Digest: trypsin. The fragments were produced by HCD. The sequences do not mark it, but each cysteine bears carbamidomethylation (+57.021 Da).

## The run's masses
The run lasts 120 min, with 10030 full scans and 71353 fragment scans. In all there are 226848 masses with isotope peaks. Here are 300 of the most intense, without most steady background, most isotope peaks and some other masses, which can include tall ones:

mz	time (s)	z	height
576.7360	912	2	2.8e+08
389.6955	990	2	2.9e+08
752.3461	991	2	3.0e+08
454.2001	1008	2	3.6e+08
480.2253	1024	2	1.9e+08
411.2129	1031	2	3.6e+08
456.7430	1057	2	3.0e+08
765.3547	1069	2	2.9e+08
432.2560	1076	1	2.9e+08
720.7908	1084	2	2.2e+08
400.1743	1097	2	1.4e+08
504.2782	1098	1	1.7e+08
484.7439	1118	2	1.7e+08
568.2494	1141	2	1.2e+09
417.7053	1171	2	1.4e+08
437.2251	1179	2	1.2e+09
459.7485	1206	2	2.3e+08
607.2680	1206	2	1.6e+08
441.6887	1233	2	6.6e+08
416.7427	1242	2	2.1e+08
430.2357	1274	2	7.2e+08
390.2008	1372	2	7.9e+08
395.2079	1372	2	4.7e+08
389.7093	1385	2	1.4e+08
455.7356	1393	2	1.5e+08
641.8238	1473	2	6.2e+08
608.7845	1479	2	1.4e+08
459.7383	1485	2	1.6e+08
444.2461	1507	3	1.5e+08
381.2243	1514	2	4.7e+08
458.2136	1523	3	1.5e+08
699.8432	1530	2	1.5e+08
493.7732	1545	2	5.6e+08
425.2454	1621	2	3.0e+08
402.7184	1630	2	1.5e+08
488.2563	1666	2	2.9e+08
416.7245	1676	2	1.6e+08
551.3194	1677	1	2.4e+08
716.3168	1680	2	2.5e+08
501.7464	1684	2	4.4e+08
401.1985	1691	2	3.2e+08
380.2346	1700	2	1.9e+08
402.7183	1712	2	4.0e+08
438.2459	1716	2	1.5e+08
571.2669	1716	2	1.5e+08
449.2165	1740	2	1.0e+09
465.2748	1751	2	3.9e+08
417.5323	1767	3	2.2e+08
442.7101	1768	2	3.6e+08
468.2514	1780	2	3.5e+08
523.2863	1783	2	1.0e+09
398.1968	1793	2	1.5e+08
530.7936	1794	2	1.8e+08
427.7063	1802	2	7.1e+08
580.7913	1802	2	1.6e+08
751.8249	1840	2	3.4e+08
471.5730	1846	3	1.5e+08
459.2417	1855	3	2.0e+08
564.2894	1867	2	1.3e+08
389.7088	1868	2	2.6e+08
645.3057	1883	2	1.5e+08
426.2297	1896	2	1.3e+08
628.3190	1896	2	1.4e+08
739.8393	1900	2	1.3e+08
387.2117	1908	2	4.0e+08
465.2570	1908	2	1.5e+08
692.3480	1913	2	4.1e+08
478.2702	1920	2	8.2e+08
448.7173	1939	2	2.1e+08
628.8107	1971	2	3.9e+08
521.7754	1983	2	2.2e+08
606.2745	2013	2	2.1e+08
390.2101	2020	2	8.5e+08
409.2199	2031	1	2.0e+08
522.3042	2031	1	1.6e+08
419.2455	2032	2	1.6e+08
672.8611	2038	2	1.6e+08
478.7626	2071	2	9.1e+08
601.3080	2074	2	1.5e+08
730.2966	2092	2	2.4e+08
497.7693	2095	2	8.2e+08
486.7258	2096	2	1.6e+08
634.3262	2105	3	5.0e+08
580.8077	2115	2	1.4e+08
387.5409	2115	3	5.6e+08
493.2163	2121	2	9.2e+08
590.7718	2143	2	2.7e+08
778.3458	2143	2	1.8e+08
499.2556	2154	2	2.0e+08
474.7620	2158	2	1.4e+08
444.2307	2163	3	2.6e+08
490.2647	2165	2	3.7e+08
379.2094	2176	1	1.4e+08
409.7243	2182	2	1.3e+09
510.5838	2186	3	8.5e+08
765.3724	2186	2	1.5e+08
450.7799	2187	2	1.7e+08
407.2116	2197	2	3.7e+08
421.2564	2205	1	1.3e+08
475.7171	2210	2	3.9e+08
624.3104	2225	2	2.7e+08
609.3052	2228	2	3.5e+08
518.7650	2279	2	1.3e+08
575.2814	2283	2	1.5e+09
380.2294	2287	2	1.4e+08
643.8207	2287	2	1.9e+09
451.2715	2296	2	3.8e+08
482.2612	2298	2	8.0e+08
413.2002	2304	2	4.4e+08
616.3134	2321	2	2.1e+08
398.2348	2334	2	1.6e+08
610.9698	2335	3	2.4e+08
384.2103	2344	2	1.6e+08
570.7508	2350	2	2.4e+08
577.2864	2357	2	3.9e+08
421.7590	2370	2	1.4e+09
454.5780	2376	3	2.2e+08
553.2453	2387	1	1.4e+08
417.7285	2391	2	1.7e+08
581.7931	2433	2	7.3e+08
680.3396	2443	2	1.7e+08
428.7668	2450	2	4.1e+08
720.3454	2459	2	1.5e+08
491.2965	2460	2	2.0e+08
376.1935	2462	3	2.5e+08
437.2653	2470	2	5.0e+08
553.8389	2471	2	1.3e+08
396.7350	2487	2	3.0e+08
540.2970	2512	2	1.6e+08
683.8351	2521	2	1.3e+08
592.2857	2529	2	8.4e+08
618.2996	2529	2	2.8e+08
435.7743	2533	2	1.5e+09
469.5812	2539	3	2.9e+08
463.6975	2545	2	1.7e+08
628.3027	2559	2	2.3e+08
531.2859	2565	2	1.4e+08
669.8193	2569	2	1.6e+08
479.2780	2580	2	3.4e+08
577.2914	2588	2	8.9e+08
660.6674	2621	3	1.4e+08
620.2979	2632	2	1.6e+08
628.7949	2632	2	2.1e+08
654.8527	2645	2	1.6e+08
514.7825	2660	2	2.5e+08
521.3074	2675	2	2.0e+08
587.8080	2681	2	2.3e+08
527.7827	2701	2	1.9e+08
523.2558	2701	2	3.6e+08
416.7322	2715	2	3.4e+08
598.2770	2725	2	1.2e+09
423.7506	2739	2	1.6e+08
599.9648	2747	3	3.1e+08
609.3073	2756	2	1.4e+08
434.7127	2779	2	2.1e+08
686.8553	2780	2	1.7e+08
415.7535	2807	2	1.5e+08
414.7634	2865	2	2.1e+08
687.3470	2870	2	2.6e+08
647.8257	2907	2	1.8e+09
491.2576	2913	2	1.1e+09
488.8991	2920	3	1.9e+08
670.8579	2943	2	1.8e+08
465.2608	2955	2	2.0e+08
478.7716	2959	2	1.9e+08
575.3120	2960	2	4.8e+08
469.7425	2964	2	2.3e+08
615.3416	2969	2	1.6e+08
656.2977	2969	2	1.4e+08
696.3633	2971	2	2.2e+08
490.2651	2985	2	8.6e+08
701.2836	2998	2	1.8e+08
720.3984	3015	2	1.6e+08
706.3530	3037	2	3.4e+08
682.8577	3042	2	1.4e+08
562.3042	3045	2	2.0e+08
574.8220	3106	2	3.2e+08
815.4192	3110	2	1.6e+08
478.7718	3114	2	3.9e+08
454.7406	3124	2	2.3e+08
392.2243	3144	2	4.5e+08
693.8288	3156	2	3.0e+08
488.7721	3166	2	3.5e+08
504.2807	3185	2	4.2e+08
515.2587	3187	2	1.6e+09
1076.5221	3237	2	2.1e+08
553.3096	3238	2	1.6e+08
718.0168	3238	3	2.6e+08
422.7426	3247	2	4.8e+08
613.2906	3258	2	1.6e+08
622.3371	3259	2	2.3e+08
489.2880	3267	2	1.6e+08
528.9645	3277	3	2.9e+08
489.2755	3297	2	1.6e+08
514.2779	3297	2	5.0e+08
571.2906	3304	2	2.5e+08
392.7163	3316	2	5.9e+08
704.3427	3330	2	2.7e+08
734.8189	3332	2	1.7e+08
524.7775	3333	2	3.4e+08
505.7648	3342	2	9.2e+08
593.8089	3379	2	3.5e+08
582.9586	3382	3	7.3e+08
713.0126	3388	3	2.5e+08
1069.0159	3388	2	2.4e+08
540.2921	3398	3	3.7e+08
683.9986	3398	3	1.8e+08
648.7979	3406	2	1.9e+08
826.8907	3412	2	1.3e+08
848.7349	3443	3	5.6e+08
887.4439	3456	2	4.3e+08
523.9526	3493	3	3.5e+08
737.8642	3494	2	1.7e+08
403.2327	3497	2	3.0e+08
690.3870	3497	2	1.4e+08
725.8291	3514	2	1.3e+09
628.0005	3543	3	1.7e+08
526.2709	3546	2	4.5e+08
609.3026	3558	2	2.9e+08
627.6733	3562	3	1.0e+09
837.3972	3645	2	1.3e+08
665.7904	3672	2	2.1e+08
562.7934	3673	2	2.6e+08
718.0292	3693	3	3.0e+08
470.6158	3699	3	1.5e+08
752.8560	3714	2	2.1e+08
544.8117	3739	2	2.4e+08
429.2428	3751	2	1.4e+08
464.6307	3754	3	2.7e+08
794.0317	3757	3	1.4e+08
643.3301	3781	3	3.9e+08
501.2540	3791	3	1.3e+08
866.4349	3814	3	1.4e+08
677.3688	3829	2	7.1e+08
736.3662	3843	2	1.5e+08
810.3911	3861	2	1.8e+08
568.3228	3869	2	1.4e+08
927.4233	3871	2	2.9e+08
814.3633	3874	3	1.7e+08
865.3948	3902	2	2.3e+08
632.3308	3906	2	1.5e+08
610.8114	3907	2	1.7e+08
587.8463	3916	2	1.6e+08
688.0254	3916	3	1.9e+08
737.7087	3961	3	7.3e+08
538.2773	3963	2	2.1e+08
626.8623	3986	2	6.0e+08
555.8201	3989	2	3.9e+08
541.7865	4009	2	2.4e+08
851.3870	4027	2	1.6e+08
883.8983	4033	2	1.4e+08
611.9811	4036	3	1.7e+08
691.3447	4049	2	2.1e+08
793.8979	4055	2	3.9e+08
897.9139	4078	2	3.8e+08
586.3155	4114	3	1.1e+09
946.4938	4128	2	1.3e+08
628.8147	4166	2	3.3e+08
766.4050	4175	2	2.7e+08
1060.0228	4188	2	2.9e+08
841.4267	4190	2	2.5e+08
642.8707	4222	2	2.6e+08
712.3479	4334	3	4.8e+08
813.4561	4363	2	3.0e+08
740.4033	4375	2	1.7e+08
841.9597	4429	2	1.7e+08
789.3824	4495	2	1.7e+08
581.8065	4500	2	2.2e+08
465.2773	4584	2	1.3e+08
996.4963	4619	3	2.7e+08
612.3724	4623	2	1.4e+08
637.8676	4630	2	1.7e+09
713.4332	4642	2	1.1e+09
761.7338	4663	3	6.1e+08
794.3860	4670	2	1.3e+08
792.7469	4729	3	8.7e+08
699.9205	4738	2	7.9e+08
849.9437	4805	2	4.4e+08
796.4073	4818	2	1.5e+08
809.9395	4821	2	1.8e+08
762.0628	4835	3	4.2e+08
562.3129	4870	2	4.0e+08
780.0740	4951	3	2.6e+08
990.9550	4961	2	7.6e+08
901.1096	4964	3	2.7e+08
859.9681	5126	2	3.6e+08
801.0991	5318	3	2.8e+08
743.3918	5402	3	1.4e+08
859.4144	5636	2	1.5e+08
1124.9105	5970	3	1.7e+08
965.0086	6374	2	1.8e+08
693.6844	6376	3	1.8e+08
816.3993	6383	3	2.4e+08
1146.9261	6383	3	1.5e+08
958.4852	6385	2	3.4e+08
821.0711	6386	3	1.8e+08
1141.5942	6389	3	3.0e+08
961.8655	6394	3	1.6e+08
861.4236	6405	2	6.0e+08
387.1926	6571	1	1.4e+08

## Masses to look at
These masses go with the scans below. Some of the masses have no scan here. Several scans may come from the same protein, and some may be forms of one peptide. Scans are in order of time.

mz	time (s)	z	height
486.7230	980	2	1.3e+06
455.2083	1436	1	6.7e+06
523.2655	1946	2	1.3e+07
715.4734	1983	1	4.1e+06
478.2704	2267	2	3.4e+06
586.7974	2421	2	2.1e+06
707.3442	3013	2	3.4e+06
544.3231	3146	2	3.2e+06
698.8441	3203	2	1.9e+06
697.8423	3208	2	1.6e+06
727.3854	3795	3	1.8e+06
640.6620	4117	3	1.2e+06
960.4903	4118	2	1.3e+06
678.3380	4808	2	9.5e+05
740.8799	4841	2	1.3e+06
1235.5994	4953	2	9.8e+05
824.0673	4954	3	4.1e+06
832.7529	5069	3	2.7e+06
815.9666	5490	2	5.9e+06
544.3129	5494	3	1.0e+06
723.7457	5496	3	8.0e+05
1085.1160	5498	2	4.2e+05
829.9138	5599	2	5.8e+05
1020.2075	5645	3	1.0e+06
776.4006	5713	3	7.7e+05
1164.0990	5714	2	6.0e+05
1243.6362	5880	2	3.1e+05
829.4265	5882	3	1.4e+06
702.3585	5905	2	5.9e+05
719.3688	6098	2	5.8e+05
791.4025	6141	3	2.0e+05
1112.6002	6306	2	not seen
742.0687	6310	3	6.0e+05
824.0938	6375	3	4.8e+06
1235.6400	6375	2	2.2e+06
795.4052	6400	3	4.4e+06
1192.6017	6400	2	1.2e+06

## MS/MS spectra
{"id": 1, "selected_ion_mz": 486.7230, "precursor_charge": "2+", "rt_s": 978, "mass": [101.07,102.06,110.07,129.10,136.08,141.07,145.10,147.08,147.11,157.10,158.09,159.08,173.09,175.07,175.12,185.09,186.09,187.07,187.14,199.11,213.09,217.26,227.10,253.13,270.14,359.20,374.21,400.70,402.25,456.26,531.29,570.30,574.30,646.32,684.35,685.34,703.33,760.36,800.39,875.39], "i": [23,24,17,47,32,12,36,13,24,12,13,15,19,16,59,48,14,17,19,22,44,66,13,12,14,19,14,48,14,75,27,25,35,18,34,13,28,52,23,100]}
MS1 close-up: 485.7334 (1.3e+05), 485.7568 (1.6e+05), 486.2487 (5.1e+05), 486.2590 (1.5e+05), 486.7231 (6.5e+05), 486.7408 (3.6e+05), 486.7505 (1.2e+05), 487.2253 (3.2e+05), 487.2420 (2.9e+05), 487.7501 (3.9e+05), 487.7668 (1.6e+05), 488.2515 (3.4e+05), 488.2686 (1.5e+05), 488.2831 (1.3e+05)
Peptide matches:
1) PDNDENLR, firm
Fragment annotation: y1 = 175.12, y3 = 402.25, y4 = 531.29, y5 = 646.32, y6 = 760.36, y7 = 875.39, b2 = 213.09, y1-NH3 = 158.09, a2 = 185.09, imm E = 102.06

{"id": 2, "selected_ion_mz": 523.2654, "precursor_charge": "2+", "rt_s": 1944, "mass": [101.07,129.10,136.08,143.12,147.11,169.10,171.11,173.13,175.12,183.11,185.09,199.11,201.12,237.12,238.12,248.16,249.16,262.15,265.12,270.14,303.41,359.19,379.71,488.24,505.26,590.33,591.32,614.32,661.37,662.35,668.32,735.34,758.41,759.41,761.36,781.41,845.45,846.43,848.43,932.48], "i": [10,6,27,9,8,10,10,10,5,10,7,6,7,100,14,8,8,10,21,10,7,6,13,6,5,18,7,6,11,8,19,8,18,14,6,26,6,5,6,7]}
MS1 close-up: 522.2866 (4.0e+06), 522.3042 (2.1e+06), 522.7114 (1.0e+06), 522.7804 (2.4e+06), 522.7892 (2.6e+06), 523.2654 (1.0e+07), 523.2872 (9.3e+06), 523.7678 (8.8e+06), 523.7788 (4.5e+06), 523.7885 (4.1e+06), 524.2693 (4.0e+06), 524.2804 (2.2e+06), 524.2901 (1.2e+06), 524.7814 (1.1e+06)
Peptide matches:
1) TYLYQETK, firm
Fragment annotation: y1 = 147.11, y2 = 248.16, y4 = 505.26, y5 = 668.32, y6 = 781.41, b2 = 265.12, y1-H2O = 129.10, y3-H2O = 359.19, y4-NH3 = 488.24, a2 = 237.12, imm Q = 101.07, imm Y = 136.08
Probably co-isolated: LSSPATLNSR [z=2] - y1 = 175.12, b2 = 201.12, y2 = 262.15, y5 = 590.33, y6 = 661.37, y7 = 758.41, y8 = 845.45, y9 = 932.48

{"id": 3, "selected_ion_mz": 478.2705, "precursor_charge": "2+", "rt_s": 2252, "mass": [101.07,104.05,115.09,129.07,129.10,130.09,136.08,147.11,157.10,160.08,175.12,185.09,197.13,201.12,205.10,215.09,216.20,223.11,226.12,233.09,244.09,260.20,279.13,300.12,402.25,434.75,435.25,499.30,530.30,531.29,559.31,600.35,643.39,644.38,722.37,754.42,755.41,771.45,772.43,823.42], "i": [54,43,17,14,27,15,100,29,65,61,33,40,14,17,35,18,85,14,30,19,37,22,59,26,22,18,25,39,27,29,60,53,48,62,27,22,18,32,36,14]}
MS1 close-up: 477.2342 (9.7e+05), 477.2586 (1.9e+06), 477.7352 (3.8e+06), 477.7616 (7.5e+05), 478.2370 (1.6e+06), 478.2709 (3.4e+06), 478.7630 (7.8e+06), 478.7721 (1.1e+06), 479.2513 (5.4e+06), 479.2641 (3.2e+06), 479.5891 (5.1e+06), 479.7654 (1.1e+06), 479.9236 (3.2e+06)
Peptide matches:
1) SPQLQNLR, firm
Fragment annotation: y1 = 175.12, y3 = 402.25, y4 = 530.30, y5 = 643.39, y6 = 771.45, y7++ = 434.75, b2 = 185.09, y6-NH3 = 754.42, a2 = 157.10, imm Q = 101.07

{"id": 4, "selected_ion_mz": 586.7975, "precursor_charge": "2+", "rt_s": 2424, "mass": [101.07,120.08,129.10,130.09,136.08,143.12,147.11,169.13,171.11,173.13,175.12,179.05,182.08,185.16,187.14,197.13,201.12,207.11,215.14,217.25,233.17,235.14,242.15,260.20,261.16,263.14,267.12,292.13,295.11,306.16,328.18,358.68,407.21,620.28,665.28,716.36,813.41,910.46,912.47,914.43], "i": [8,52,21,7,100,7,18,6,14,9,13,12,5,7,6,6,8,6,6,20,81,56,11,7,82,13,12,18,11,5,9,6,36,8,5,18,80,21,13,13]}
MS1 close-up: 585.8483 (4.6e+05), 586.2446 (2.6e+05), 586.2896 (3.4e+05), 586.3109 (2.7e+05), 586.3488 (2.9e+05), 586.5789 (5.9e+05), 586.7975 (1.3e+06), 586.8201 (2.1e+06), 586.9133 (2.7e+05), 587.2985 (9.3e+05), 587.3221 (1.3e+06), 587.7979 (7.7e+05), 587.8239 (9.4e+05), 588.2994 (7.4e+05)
Peptide matches:
1) YVADTDYVVK, good
Fragment annotation: y1 = 147.11, y8 = 910.46, b2 = 263.14, b6 = 665.28, y1-H2O = 129.10, y1-NH3 = 130.09, a2 = 235.14, imm Y = 136.08

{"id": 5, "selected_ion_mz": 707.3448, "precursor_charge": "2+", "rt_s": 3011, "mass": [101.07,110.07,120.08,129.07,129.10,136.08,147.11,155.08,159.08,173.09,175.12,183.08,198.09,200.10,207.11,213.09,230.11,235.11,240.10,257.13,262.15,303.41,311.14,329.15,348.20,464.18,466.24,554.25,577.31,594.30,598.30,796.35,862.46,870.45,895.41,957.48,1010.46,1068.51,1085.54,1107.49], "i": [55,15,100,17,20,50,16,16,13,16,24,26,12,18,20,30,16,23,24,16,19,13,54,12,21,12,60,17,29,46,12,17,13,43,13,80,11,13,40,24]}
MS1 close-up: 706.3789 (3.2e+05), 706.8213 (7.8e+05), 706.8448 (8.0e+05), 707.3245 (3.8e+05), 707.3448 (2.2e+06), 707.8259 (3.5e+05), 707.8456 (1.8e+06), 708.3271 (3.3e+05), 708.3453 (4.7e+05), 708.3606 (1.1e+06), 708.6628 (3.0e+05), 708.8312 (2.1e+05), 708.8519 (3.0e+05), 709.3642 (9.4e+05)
Peptide matches:
1) EAQQSYLQGFSR, firm
Fragment annotation: y1 = 175.12, y2 = 262.15, y4 = 466.24, y5 = 594.30, y7 = 870.45, y8 = 957.48, y9 = 1085.54, b3 = 329.15, y9-NH3 = 1068.51, y10-H2O++ = 598.30, b2-H2O = 183.08, b3-H2O = 311.14, a2 = 173.09, AQ internal = 200.10, FS-CO internal = 207.11, FS internal = 235.11, QQ internal = 257.13, imm Q = 101.07, imm F = 120.08, imm Y = 136.08

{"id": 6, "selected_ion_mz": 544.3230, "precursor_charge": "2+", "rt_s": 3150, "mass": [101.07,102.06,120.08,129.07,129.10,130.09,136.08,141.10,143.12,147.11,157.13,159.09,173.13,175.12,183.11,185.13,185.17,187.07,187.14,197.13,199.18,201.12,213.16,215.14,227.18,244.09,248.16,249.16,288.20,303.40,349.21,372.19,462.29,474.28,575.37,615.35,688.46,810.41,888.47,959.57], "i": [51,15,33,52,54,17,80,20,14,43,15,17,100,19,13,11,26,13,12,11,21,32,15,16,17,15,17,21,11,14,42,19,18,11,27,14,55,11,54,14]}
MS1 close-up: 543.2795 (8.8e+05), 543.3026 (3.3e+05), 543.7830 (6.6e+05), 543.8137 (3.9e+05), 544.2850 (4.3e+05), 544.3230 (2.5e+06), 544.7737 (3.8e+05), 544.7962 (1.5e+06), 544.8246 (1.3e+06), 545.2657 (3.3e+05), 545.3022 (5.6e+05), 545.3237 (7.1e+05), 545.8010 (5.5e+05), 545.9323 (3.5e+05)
Peptide matches:
1) GAN[+0.9840]GVILITTK, firm
Fragment annotation: y1 = 147.11, y2 = 248.16, y3 = 349.21, y4 = 462.29, y5 = 575.37, y6 = 688.46, y9 = 959.57, b2 = 129.07, b3 = 244.09, y1-H2O = 129.10, y1-NH3 = 130.09, a2 = 101.07

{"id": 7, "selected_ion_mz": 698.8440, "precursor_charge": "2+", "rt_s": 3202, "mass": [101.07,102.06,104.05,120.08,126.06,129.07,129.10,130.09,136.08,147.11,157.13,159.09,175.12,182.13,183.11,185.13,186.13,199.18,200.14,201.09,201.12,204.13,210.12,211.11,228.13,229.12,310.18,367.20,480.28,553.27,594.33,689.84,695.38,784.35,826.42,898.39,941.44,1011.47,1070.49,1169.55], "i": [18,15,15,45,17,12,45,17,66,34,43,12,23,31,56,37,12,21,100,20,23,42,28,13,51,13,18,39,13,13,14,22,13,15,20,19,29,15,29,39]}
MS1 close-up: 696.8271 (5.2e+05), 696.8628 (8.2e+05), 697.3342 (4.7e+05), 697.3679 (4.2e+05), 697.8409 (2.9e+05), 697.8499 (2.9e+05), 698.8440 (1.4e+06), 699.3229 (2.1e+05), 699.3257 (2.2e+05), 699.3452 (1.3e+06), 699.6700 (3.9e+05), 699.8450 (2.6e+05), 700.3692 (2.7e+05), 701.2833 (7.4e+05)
Peptide matches:
1) NLVEEVNGTYMK, good
Fragment annotation: y1 = 147.11, y8 = 941.44, y9 = 1070.49, y10 = 1169.55, b2 = 228.13, y1-H2O = 129.10, y1-NH3 = 130.09, b2-H2O = 210.12, b2-NH3 = 211.11, b3-NH3 = 310.18, a2 = 200.14, prec-H2O++ = 689.84, VE-CO internal = 201.12, VE internal = 229.12, imm E = 102.06, imm M = 104.05, imm Y = 136.08

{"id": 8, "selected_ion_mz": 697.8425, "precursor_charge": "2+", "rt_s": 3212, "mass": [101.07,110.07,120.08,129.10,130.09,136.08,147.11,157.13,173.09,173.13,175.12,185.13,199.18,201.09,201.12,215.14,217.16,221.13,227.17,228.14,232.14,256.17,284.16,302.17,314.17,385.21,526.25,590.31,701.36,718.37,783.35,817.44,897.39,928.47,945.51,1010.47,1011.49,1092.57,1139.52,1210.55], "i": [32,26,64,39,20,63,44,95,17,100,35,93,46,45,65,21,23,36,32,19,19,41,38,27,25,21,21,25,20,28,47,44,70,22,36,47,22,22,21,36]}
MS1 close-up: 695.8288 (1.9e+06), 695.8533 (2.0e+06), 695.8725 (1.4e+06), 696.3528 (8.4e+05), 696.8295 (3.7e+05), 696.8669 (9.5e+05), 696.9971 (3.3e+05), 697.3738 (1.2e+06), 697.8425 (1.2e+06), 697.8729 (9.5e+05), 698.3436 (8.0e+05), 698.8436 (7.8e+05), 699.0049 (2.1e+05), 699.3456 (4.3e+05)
Peptide matches:
1) AIAELNGAEYMGR, firm
Fragment annotation: y1 = 175.12, y2 = 232.14, y4 = 526.25, y7 = 783.35, y8 = 897.39, y9 = 1010.47, y10 = 1139.52, y11 = 1210.55, b2 = 185.13, b3 = 256.17, b4 = 385.21, a2 = 157.13, IAE internal = 314.17, imm Y = 136.08

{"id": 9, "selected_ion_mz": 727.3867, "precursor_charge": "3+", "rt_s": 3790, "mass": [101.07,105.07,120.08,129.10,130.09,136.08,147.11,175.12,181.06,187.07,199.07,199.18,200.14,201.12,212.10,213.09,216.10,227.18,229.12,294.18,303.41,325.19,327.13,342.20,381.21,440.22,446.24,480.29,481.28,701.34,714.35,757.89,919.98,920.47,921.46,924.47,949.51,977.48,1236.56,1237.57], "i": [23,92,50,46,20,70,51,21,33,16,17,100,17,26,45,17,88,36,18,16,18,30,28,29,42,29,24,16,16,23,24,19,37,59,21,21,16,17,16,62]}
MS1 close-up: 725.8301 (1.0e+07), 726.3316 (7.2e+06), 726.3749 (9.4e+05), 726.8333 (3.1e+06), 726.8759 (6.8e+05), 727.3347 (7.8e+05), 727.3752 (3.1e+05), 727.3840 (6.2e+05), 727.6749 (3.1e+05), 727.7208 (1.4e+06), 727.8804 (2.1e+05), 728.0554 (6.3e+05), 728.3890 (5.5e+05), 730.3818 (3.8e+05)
Peptide matches: unidentified

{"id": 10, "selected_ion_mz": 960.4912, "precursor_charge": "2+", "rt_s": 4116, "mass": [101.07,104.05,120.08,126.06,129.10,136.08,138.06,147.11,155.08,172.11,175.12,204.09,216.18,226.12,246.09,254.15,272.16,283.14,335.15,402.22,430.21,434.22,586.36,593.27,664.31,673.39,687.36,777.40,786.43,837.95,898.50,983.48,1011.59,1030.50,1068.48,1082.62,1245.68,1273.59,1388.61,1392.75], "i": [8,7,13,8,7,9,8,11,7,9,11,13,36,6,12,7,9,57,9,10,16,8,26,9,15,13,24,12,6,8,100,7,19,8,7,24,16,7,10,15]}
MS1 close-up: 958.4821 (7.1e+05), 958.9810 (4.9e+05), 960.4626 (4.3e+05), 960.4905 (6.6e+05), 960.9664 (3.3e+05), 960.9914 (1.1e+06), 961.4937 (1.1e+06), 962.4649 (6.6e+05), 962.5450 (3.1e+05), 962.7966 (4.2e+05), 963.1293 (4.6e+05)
Peptide matches:
1) MNPGQFYALPQSPQTLK, firm
Fragment annotation: y1 = 147.11, y5 = 586.36, y6 = 673.39, y8 = 898.50, y9 = 1011.59, y10 = 1082.62, y11 = 1245.68, y12 = 1392.75, y15++ = 837.95, b2 = 246.09, y1-H2O = 129.10, PG internal = 155.08, PQ internal = 226.12, PGQ internal = 283.14, PGQF internal = 430.21, PGQFY internal = 593.27, PGQFYA internal = 664.31, imm Q = 101.07, imm M = 104.05, imm F = 120.08, imm Y = 136.08

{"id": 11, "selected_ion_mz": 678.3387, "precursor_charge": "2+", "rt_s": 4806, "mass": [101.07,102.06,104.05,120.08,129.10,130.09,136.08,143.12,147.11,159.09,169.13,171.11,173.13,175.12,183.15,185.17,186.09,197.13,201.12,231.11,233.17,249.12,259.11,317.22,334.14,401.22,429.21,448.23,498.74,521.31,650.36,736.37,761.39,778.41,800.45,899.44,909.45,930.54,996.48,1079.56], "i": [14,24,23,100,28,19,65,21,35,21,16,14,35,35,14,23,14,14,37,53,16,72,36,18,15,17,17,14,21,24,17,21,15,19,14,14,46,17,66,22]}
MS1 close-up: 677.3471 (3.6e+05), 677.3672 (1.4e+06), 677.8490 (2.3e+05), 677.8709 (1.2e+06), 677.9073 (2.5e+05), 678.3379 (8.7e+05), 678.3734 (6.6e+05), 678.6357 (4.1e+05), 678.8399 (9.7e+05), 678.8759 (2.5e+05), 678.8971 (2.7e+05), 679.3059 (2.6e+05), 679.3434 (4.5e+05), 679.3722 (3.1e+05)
Peptide matches:
1) EFGLMQEGFGLK, firm
Fragment annotation: y1 = 147.11, y3 = 317.22, y5 = 521.31, y6 = 650.36, y7 = 778.41, y8 = 909.45, y10 = 1079.56, b3 = 334.14, y1-H2O = 129.10, y1-NH3 = 130.09, y7-NH3 = 761.39, b2-H2O = 259.11, b4-H2O = 429.21, a1 = 102.06, a2 = 249.12, GL-CO internal = 143.12, GL internal = 171.11, imm Q = 101.07, imm M = 104.05, imm F = 120.08

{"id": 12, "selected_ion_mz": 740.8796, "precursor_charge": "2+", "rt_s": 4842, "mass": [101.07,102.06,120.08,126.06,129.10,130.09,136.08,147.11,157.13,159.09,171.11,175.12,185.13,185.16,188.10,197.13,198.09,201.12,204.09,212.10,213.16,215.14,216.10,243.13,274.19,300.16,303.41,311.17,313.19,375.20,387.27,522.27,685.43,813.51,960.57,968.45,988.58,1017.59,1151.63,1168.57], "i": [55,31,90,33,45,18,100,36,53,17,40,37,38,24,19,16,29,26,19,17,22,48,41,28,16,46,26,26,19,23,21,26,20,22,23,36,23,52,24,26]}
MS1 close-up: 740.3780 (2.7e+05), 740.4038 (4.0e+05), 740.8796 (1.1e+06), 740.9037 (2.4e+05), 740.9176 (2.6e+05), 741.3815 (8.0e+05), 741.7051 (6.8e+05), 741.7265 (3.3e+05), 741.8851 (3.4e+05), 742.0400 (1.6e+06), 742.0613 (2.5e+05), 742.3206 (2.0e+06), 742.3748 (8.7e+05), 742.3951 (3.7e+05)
Peptide matches:
1) ALQSLSDMLFNNK, firm
Fragment annotation: y1 = 147.11, y3 = 375.20, y4 = 522.27, y8 = 968.45, y10 = 1168.57, b2 = 185.13, b3 = 313.19, y1-H2O = 129.10, y1-NH3 = 130.09, a2 = 157.13, imm Q = 101.07, imm F = 120.08

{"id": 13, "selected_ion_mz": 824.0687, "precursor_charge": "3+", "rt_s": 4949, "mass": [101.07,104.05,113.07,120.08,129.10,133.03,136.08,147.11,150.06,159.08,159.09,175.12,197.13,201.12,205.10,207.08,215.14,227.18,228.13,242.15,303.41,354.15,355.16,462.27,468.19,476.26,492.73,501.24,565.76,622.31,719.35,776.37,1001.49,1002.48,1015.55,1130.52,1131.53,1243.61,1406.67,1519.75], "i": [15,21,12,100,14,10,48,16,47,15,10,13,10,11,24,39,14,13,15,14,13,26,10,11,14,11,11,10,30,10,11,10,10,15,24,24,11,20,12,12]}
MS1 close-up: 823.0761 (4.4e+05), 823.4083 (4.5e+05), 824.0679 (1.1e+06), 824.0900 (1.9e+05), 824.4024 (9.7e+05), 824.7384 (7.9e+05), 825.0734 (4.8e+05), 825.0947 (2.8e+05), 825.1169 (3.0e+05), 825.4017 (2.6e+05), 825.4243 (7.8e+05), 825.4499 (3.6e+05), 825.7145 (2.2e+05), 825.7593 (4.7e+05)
Peptide matches:
1) RPSYTNGPQEIYIQQGNGIFGM, firm
Fragment annotation: y1 = 150.06, y2 = 207.08, y3 = 354.15, b6 = 719.35, b7 = 776.37, b9 = 1001.49, b9++ = 501.24, b10 = 1130.52, b10++ = 565.76, b11 = 1243.61, b11++ = 622.31, b12 = 1406.67, b13 = 1519.75, b18++ = 1002.48, b9-NH3++ = 492.73, FG internal = 205.10, IQ internal = 242.15, PQE internal = 355.16, imm Q = 101.07, imm M = 104.05, imm F = 120.08, imm Y = 136.08

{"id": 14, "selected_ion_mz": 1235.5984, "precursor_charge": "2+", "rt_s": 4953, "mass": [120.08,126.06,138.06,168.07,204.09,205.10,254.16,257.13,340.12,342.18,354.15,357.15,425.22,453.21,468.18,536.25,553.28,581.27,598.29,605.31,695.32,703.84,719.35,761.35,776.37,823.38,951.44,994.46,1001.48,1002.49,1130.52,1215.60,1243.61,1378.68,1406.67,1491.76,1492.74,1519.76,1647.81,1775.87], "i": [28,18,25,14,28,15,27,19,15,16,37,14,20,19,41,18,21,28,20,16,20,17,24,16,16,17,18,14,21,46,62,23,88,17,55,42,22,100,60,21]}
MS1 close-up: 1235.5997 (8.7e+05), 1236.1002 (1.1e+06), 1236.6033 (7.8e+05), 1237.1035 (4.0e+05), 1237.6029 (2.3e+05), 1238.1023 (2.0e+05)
The same neutral mass as scan 13, at another charge and at about the same time. Shared peaks include that scan's b7, b9, b10, b11, b12, b13, b18++ and y3.
Peptide matches:
1) RPSYTNGPQEIYIQQGNGIFGM, firm
Fragment annotation: y3 = 354.15, y7 = 695.32, y8 = 823.38, y9 = 951.44, b2 = 254.16, b5 = 605.31, b6 = 719.35, b7 = 776.37, b9 = 1001.48, b10 = 1130.52, b11 = 1243.61, b12 = 1406.67, b12++ = 703.84, b13 = 1519.76, b14 = 1647.81, b15 = 1775.87, b18++ = 1002.49, a12 = 1378.68, a13 = 1491.76, FG internal = 205.10, QQ internal = 257.13, GNGI internal = 342.18, QGNG internal = 357.15, imm F = 120.08

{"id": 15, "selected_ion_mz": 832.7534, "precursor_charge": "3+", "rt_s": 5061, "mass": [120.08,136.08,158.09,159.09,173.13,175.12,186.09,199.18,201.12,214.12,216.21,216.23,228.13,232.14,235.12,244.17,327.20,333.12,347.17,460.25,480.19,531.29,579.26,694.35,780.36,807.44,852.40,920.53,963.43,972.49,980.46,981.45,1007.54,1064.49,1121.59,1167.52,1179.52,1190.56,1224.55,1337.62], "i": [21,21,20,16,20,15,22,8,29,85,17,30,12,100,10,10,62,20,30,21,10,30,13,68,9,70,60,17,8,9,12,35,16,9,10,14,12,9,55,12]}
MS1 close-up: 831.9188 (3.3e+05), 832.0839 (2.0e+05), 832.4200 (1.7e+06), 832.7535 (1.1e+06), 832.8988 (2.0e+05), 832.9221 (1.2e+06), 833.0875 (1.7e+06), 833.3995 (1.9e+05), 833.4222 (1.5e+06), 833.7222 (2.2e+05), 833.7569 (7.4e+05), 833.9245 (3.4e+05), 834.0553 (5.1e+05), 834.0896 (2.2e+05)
Peptide matches:
1) NAM[+15.9949]FVPHYTLNANSIIYALN[+0.9840]GR, firm
Fragment annotation: y1 = 175.12, y2 = 232.14, y3 = 347.17, y4 = 460.25, y5 = 531.29, y6 = 694.35, y7 = 807.44, y8 = 920.53, y9 = 1007.54, y10 = 1121.59, b2 = 186.09, b3 = 333.12, b4 = 480.19, b5 = 579.26, b10 = 1190.56, b14-NH3++ = 780.36, a2 = 158.09, SI-CO internal = 173.13, SI internal = 201.12, LN internal = 228.13, PH internal = 235.12, imm F = 120.08, imm Y = 136.08

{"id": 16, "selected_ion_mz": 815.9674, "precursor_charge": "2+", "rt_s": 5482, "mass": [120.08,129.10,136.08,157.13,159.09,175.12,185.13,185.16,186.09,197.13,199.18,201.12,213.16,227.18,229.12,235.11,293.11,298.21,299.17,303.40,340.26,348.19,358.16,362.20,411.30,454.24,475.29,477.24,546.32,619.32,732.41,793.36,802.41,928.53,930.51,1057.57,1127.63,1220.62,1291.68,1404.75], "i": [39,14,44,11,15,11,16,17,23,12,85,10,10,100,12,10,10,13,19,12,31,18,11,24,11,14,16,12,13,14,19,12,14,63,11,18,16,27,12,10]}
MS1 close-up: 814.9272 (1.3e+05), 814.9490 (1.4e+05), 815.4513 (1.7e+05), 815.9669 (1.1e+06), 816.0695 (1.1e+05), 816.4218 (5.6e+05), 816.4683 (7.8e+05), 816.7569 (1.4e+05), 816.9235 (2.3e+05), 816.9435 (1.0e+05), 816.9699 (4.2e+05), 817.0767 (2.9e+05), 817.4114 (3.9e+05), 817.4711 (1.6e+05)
Peptide matches:
1) IILAYEPVWAIGTGK, firm
Fragment annotation: y4 = 362.20, y5 = 475.29, y6 = 546.32, y7 = 732.41, y9 = 928.53, y10 = 1057.57, y11 = 1220.62, y12 = 1291.68, y13 = 1404.75, b2 = 227.18, b3 = 340.26, b4 = 411.30, y1-H2O = 129.10, a2 = 199.18, LA-CO internal = 157.13, LA internal = 185.13, PV internal = 197.13, AY internal = 235.11, YE internal = 293.11, ILA internal = 298.21, LAY internal = 348.19, PVWA internal = 454.24, LAYE internal = 477.24, imm Y = 136.08, imm W = 159.09

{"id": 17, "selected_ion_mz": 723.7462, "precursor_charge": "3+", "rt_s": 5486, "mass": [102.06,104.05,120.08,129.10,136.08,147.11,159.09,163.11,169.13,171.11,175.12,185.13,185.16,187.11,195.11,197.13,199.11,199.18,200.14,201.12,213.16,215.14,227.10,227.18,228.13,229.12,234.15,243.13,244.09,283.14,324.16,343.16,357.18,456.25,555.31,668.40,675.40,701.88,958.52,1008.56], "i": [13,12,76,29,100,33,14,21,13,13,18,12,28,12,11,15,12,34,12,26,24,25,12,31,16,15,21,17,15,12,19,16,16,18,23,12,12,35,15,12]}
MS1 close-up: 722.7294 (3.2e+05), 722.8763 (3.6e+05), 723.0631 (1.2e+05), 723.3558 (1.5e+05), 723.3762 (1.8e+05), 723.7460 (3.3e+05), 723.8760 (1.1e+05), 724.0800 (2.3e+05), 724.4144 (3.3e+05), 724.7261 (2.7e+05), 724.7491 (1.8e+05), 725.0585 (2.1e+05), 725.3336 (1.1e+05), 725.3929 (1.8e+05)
Peptide matches:
1) VIVNEIVPPEAGYINTIISK, good
Fragment annotation: y1 = 147.11, y2 = 234.15, y6 = 675.40, y13++ = 701.88, b2 = 213.16, b5 = 555.31, b6 = 668.40, y1-H2O = 129.10, a2 = 185.16, PPE internal = 324.16, VNE internal = 343.16, NEI internal = 357.18, IVNE internal = 456.25, imm E = 102.06, imm Y = 136.08

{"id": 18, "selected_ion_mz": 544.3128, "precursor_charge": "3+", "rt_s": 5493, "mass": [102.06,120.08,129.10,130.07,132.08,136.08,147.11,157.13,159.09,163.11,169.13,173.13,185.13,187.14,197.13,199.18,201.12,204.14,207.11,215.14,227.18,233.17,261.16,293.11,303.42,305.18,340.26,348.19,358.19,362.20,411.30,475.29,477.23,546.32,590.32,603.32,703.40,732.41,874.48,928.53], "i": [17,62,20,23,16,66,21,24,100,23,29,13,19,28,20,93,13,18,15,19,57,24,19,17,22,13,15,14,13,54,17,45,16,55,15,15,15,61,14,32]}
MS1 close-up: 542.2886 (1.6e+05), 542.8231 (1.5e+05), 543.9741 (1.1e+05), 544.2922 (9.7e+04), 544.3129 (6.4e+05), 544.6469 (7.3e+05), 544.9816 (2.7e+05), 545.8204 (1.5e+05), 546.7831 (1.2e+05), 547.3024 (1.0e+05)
The same neutral mass as scan 16, in a different charge state and at about the same time. The peaks in common include scan 16's b2, b3, b4, y4, y5, y6, y7 and y9.
Peptide matches:
1) IILAYEPVWAIGTGK, firm
Fragment annotation: y1 = 147.11, y2 = 204.14, y3 = 305.18, y4 = 362.20, y5 = 475.29, y6 = 546.32, y7 = 732.41, y9 = 928.53, b2 = 227.18, b3 = 340.26, b4 = 411.30, b6 = 703.40, y1-H2O = 129.10, y7-NH3++ = 358.19, a2 = 199.18, LA-CO internal = 157.13, PV-CO internal = 169.13, LA internal = 185.13, PV internal = 197.13, YE internal = 293.11, LAY internal = 348.19, LAYE internal = 477.23, imm E = 102.06, imm Y = 136.08, imm W = 159.09

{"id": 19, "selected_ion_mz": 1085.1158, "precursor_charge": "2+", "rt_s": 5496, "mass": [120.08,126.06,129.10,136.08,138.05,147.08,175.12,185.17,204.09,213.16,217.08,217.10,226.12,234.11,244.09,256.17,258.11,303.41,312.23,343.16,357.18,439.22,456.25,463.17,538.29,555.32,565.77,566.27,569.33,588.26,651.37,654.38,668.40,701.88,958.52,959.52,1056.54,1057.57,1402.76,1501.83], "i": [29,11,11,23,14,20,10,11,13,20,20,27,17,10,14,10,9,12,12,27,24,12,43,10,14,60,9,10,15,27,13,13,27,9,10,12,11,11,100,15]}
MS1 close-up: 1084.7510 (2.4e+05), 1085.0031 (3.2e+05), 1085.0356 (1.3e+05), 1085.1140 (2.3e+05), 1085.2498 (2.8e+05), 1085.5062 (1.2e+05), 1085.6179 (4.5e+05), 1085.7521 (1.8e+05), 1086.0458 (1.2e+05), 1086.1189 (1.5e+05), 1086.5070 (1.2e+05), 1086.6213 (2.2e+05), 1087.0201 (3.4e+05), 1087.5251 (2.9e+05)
The same neutral mass as scan 17, in a different charge state and at about the same time. Recurring here: that scan's b2, b5, b6 and y13++.
Peptide matches:
1) VIVNEIVPPEAGYINTIISK, good
Fragment annotation: y13 = 1402.76, y13++ = 701.88, y14 = 1501.83, b2 = 213.16, b3 = 312.23, b5 = 555.32, b6 = 668.40, y1-H2O = 129.10, b5-NH3 = 538.29, b6-NH3 = 651.37, a2 = 185.17, EAG internal = 258.11, VNE internal = 343.16, NEI internal = 357.18, IVNE internal = 456.25, imm Y = 136.08

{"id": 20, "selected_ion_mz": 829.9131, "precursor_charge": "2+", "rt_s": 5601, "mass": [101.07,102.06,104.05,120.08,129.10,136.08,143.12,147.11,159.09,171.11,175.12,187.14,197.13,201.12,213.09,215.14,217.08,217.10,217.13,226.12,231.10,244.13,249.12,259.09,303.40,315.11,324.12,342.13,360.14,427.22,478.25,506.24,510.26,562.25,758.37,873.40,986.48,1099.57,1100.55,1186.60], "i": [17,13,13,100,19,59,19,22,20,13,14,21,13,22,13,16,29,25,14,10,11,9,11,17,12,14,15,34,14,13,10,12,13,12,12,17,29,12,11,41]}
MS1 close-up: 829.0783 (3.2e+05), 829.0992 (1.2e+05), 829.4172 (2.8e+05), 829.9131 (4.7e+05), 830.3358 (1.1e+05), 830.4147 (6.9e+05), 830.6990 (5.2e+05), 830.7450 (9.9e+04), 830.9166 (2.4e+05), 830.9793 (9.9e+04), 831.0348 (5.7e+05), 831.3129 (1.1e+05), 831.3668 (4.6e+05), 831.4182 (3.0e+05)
Peptide matches:
1) EETISLIDTFSEFK, firm
Fragment annotation: y1 = 147.11, y4 = 510.26, y6 = 758.37, y7 = 873.40, y8 = 986.48, y9 = 1099.57, y10 = 1186.60, b2 = 259.09, b3 = 360.14, y1-H2O = 129.10, b3-H2O = 342.13, a1 = 102.06, a2 = 231.10, TI-CO internal = 187.14, TI-H2O internal = 197.13, IS internal = 201.12, TI internal = 215.14, DT internal = 217.08, TF internal = 249.12, imm F = 120.08

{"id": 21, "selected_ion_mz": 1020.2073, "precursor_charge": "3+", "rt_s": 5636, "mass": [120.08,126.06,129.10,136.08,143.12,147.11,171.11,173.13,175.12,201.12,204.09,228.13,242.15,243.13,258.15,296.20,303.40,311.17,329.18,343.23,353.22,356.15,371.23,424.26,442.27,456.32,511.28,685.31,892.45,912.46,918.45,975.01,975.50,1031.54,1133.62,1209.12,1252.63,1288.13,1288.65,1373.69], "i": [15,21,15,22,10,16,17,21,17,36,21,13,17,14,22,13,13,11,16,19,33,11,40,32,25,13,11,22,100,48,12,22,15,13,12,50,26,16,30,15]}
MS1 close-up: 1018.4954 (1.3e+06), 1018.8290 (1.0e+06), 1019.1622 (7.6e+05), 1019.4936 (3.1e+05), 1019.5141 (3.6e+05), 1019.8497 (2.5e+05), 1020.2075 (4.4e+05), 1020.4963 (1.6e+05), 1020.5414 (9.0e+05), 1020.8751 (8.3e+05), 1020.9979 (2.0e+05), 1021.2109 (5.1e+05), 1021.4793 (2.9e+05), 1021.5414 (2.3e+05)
Peptide matches:
1) ISIGLASPEEILENSSGEVLKPETINYR, good
Fragment annotation: y1 = 175.12, y7 = 892.45, y9 = 1133.62, y16++ = 918.45, y17++ = 975.01, y18++ = 1031.54, y21++ = 1209.12, y22++ = 1252.63, y23++ = 1288.13, b2 = 201.12, b4 = 371.23, b3-H2O = 296.20, b4-H2O = 353.22, a2 = 173.13, a4 = 343.23, IG-CO internal = 143.12, IG internal = 171.11, IN internal = 228.13, GLA internal = 242.15, EI internal = 243.13, SIG internal = 258.15, TIN-H2O internal = 311.17, TIN internal = 329.18, PEE internal = 356.15, imm Y = 136.08

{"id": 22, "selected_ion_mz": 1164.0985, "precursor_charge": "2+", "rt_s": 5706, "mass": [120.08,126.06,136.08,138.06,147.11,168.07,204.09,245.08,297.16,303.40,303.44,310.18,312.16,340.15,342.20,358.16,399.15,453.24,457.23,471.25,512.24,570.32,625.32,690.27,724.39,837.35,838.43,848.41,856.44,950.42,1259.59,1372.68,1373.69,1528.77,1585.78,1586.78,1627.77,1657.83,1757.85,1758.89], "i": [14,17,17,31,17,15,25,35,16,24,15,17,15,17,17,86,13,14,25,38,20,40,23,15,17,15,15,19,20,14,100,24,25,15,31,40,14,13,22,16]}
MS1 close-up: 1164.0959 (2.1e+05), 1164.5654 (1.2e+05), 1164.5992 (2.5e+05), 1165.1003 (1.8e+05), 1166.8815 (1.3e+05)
Peptide matches:
1) EDIVVIAGGVIPAQDYDFLYK isolated at M+2, good
Fragment annotation: y1 = 147.11, y2 = 310.18, y4 = 570.32, y6 = 848.41, y10 = 1259.59, y11 = 1372.68, y13 = 1528.77, y14 = 1585.78, b2 = 245.08, b3 = 358.16, b4 = 457.23, b3-H2O = 340.15, PAQ internal = 297.16, PAQDYD internal = 690.27, imm F = 120.08, imm Y = 136.08, y11 13C = 1373.69, y14 13C = 1586.78

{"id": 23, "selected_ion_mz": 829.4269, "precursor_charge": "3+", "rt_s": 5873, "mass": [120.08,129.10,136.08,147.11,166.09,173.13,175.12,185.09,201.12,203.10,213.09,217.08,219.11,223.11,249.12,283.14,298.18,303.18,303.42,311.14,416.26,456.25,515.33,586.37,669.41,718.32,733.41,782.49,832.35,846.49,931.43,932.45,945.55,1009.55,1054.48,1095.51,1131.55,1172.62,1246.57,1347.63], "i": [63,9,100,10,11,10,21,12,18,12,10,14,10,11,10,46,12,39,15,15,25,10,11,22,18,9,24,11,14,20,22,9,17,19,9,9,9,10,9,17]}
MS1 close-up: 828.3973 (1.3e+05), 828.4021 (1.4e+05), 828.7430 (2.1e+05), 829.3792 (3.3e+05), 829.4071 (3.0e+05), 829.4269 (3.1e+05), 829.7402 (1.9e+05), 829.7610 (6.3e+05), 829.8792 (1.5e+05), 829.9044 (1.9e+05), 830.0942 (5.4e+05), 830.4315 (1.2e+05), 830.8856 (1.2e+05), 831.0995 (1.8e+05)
Peptide matches:
1) NTLAGVEKPDAYTDYLM[+15.9949]AVLGAR isolated at M+2, tentative
2) N[+0.9840]TLAGVEKPDAYTDYLM[+15.9949]AVLGAR isolated at M+1, speculative
Fragment annotation for the first candidate: y1 = 175.12, y3 = 303.18, y4 = 416.26, y5 = 515.33, y6 = 586.37, y7 = 733.41, y8 = 846.49, y9 = 1009.55, y7-CH4SO = 669.41, y8-CH4SO = 782.49, y9-CH4SO = 945.55, imm Y = 136.08

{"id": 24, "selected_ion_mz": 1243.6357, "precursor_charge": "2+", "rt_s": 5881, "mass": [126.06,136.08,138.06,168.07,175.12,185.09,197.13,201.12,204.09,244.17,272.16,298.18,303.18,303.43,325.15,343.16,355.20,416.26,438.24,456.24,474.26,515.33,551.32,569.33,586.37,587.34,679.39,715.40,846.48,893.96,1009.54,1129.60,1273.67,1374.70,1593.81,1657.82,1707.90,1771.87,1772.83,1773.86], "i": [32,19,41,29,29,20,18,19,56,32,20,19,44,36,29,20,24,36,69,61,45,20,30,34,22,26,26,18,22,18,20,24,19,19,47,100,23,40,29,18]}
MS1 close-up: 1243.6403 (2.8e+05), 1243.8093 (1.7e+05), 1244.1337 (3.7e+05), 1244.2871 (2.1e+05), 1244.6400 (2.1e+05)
Peptide matches:
1) NTLAGVEKPDAYTDYLM[+15.9949]AVLGAR isolated at M+2, good
Fragment annotation: y1 = 175.12, y3 = 303.18, y4 = 416.26, y5 = 515.33, y6 = 586.37, y8 = 846.48, y9 = 1009.54, imm Y = 136.08

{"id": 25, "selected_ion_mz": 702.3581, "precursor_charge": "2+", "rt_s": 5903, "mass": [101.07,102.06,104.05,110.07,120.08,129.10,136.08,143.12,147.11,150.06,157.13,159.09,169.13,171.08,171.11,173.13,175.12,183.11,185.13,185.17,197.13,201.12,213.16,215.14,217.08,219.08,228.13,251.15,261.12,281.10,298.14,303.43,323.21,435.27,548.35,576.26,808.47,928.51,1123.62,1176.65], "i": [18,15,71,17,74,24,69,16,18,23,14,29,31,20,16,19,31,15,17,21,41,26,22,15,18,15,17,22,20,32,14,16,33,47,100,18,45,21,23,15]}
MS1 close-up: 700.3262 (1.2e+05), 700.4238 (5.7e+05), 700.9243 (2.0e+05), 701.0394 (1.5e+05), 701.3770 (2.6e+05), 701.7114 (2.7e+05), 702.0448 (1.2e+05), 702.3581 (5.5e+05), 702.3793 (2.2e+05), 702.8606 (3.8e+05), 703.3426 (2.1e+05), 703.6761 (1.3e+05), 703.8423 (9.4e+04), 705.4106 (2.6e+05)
Peptide matches:
1) HLALLPYVTDMM, firm
Fragment annotation: y1 = 150.06, y2 = 281.10, b2 = 251.15, b4 = 435.27, b5 = 548.35, b6++ = 323.21, b7 = 808.47, b10 = 1123.62, LA-CO internal = 157.13, VT-CO internal = 173.13, VT-H2O internal = 183.11, LA internal = 185.13, VT internal = 201.12, TD internal = 217.08, PY internal = 261.12, PYVTD internal = 576.26, imm M = 104.05, imm H = 110.07, imm Y = 136.08

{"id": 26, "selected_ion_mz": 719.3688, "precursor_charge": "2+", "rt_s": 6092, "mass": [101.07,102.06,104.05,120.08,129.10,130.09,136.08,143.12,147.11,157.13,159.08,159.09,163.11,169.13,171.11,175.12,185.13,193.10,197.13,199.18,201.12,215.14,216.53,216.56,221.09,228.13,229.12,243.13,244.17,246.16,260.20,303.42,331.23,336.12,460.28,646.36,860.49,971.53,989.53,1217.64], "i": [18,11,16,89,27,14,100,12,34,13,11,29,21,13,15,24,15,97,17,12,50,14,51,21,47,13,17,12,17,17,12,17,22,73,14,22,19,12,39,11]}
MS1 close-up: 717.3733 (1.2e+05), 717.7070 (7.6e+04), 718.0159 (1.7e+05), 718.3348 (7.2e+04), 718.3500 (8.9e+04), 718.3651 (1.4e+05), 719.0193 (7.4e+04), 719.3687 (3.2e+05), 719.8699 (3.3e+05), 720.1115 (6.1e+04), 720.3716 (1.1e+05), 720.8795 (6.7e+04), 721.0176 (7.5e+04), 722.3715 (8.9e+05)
Peptide matches:
1) GYDIETLWEALK, firm
Fragment annotation: y1 = 147.11, y2 = 260.20, y3 = 331.23, y4 = 460.28, y5 = 646.36, y7 = 860.49, y8 = 989.53, y10 = 1217.64, b2 = 221.09, b3 = 336.12, y1-H2O = 129.10, y1-NH3 = 130.09, y8-H2O = 971.53, a2 = 193.10, AL-CO internal = 157.13, AL internal = 185.13, TL-H2O internal = 197.13, DI-CO internal = 201.12, TL internal = 215.14, DI internal = 229.12, IE internal = 243.13, imm E = 102.06, imm Y = 136.08, imm W = 159.09

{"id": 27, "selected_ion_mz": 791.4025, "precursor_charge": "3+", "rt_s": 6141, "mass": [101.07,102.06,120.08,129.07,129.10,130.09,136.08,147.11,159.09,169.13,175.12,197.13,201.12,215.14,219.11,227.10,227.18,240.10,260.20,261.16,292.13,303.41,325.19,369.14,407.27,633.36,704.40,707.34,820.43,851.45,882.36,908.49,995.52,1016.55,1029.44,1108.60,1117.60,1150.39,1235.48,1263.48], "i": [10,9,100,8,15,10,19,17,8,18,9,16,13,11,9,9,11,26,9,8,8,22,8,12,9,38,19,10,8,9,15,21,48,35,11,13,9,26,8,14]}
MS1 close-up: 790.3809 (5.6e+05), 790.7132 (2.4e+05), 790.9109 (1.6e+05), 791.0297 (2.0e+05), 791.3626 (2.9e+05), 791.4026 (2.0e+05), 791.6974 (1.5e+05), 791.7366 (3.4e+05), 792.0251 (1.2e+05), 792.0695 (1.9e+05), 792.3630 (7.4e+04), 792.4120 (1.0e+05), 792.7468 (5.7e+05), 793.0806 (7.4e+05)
Peptide matches:
1) M[+15.9949]NQYETVFILTPVLSDVQMK, good
Fragment annotation: y1 = 147.11, y6 = 707.34, y7 = 820.43, y9 = 1016.55, y10 = 1117.60, b8 = 1029.44, y1-H2O = 129.10, y1-NH3 = 130.09, imm Q = 101.07, imm E = 102.06, imm F = 120.08, imm Y = 136.08

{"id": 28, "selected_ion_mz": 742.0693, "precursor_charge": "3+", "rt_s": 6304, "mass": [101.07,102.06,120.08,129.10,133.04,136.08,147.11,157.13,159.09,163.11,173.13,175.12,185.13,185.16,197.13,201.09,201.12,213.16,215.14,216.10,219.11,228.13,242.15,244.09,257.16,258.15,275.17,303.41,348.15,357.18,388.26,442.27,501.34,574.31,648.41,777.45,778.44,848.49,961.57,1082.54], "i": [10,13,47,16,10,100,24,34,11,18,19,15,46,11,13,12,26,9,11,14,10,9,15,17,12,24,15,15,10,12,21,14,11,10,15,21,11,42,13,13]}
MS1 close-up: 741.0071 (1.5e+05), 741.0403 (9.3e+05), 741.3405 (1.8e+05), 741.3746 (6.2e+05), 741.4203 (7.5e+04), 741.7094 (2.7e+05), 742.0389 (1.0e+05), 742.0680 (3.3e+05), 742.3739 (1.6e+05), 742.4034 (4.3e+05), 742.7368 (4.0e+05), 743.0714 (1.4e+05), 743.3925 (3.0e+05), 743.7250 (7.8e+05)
Peptide matches:
1) ALISGITGQDGSYLAEFLLQK, firm
Fragment annotation: y1 = 147.11, y2 = 275.17, y3 = 388.26, y4 = 501.34, y5 = 648.41, y6 = 777.45, y7 = 848.49, y8 = 961.57, b2 = 185.13, b5 = 442.27, y1-H2O = 129.10, y2-H2O = 257.16, y2-NH3 = 258.15, b12-H2O = 1082.54, a2 = 157.13, IS-CO internal = 173.13, IT-H2O internal = 197.13, AE internal = 201.09, IS internal = 201.12, IT internal = 215.14, QD-CO internal = 216.10, LQ internal = 242.15, QD internal = 244.09, AEF internal = 348.15, imm Q = 101.07, imm E = 102.06, imm F = 120.08, imm Y = 136.08

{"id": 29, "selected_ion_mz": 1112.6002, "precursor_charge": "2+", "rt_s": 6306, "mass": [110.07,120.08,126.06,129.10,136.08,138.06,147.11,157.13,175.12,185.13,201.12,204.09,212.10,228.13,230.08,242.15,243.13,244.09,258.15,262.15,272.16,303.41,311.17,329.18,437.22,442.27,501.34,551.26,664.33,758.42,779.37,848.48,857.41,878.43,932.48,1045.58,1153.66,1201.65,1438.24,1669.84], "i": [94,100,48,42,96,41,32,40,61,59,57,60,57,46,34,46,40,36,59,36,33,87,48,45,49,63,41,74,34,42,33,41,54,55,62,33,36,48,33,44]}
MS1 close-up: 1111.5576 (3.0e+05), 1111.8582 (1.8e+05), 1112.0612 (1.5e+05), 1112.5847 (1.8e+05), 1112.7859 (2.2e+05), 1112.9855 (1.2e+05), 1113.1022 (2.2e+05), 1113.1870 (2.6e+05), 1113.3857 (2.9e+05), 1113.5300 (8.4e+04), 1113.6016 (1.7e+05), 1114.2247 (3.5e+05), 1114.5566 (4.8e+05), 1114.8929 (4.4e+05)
Same neutral mass as scan 28, in a different charge state and at about the same time. The peaks in common include scan 28's b2, b5, y1, y4 and y7.
Peptide matches:
1) ALISGITGQDGSYLAEFLLQK, good
Fragment annotation: y1 = 147.11, y4 = 501.34, y7 = 848.48, y15 = 1669.84, b2 = 185.13, b5 = 442.27, y1-H2O = 129.10, y2-NH3 = 258.15, a2 = 157.13, GIT internal = 272.16, GITG internal = 329.18, imm F = 120.08, imm Y = 136.08

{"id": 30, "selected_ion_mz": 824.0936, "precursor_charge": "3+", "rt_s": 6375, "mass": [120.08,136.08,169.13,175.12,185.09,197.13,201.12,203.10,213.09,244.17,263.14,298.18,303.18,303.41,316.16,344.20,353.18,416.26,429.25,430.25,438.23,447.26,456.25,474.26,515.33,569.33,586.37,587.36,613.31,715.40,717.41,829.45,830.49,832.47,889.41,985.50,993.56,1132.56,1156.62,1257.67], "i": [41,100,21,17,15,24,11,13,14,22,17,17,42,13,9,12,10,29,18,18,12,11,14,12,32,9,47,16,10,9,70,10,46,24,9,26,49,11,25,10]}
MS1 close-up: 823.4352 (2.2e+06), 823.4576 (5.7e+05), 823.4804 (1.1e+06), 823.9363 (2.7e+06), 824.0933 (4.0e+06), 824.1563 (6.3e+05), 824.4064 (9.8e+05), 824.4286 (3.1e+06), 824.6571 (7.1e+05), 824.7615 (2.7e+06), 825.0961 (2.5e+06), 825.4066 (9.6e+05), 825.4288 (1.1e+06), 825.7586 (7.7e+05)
Peptide matches:
1) NTLAGVEKPDAYTDYLMAVLGAR isolated at M+2, good
Fragment annotation: y1 = 175.12, y3 = 303.18, y4 = 416.26, y5 = 515.33, y6 = 586.37, y7 = 717.41, y8 = 830.49, y9 = 993.56, PD-CO internal = 185.09, PD internal = 213.09, imm Y = 136.08

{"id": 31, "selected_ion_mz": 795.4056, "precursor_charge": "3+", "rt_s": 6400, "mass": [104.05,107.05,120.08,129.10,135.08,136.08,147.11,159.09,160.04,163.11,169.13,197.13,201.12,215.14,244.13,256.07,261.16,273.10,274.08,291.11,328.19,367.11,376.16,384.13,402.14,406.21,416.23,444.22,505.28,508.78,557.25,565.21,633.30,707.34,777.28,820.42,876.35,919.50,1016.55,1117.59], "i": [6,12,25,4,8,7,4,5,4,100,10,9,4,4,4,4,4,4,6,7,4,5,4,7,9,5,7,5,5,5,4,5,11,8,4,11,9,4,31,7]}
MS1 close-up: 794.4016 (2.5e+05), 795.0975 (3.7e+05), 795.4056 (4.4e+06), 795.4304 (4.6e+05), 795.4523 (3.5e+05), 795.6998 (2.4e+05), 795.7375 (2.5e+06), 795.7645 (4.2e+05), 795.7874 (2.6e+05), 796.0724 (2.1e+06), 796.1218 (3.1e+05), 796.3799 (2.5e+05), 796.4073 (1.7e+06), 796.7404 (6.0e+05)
Against scan 27, the neutral mass is about 12.01 Da heavier. Shared peaks include scan 27's y1, y6, y7, y9 and y10.
Peptide matches:
1) [+27.9949]-MNQYETVFILTPVLSDVQMK, good
Fragment annotation: y1 = 147.11, y3 = 406.21, y4 = 505.28, y6 = 707.34, y7 = 820.42, y8 = 919.50, y9 = 1016.55, y9++ = 508.78, y10 = 1117.59, b1 = 160.04, b2 = 274.08, b3 = 402.14, b4 = 565.21, y1-H2O = 129.10, b2-H2O = 256.07, b3-H2O = 384.13, b6-H2O = 777.28, b7-H2O = 876.35, PV-CO internal = 169.13, PV internal = 197.13, TV internal = 201.12, LT internal = 215.14, FI internal = 261.16, imm M = 104.05, imm F = 120.08, imm Y = 136.08

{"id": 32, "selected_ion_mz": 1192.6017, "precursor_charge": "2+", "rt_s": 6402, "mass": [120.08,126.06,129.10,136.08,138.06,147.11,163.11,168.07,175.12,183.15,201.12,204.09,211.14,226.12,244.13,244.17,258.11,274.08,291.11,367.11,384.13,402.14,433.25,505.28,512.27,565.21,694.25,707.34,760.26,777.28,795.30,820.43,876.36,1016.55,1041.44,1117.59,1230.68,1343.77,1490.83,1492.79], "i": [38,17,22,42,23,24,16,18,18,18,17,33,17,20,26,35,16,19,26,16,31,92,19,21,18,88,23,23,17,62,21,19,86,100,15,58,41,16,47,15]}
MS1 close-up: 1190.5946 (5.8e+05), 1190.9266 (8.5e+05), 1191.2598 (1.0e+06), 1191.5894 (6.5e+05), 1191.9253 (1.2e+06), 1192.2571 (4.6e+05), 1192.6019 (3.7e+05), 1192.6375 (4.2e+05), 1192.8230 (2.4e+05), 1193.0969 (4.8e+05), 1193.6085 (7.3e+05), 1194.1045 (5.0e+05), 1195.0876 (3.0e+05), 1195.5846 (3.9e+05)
Same neutral mass as scan 31, in a different charge state and at about the same time. Shared peaks include scan 31's b3, b4, y1, y4, y6, y7, y9 and y10.
Peptide matches:
1) [+27.9949]-MNQYETVFILTPVLSDVQMK, good
Fragment annotation: y1 = 147.11, y4 = 505.28, y6 = 707.34, y7 = 820.43, y9 = 1016.55, y10 = 1117.59, y11 = 1230.68, y12 = 1343.77, y13 = 1490.83, b2 = 274.08, b3 = 402.14, b4 = 565.21, b5 = 694.25, b6 = 795.30, b8 = 1041.44, y1-H2O = 129.10, b3-H2O = 384.13, b6-H2O = 777.28, b7-H2O = 876.36, TV internal = 201.12, PVLSD internal = 512.27, imm F = 120.08, imm Y = 136.08

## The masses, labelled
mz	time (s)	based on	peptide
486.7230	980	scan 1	PDNDENLR
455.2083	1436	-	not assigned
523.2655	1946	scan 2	TYLYQETK
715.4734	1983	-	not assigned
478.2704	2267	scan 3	SPQLQNLR
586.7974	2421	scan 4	YVADTDYVVK
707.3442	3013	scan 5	EAQQSYLQGFSR
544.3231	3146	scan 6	GAN[+0.9840]GVILITTK
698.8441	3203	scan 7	NLVEEVNGTYMK
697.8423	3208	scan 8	AIAELNGAEYMGR
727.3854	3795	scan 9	not assigned
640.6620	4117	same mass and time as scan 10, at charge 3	MNPGQFYALPQSPQTLK
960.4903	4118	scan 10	MNPGQFYALPQSPQTLK
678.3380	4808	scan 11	EFGLMQEGFGLK
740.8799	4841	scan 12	ALQSLSDMLFNNK
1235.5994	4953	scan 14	RPSYTNGPQEIYIQQGNGIFGM
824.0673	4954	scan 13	RPSYTNGPQEIYIQQGNGIFGM
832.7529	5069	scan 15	NAM[+15.9949]FVPHYTLNANSIIYALN[+0.9840]GR
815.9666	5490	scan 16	IILAYEPVWAIGTGK
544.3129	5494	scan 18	IILAYEPVWAIGTGK
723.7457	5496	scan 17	VIVNEIVPPEAGYINTIISK
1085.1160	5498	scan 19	VIVNEIVPPEAGYINTIISK
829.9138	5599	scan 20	EETISLIDTFSEFK
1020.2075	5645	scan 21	ISIGLASPEEILENSSGEVLKPETINYR
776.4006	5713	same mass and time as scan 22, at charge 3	EDIVVIAGGVIPAQDYDFLYK isolated at M+2
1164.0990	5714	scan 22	EDIVVIAGGVIPAQDYDFLYK isolated at M+2
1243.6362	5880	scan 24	NTLAGVEKPDAYTDYLM[+15.9949]AVLGAR isolated at M+2
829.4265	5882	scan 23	NTLAGVEKPDAYTDYLM[+15.9949]AVLGAR isolated at M+2 (uncertain)
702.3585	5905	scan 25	HLALLPYVTDMM
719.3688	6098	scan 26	GYDIETLWEALK
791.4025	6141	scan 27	M[+15.9949]NQYETVFILTPVLSDVQMK
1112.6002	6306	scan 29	ALISGITGQDGSYLAEFLLQK
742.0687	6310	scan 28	ALISGITGQDGSYLAEFLLQK
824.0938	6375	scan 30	NTLAGVEKPDAYTDYLMAVLGAR isolated at M+2
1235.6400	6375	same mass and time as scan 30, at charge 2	NTLAGVEKPDAYTDYLMAVLGAR isolated at M+2
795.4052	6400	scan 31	[+27.9949]-MNQYETVFILTPVLSDVQMK
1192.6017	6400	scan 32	[+27.9949]-MNQYETVFILTPVLSDVQMK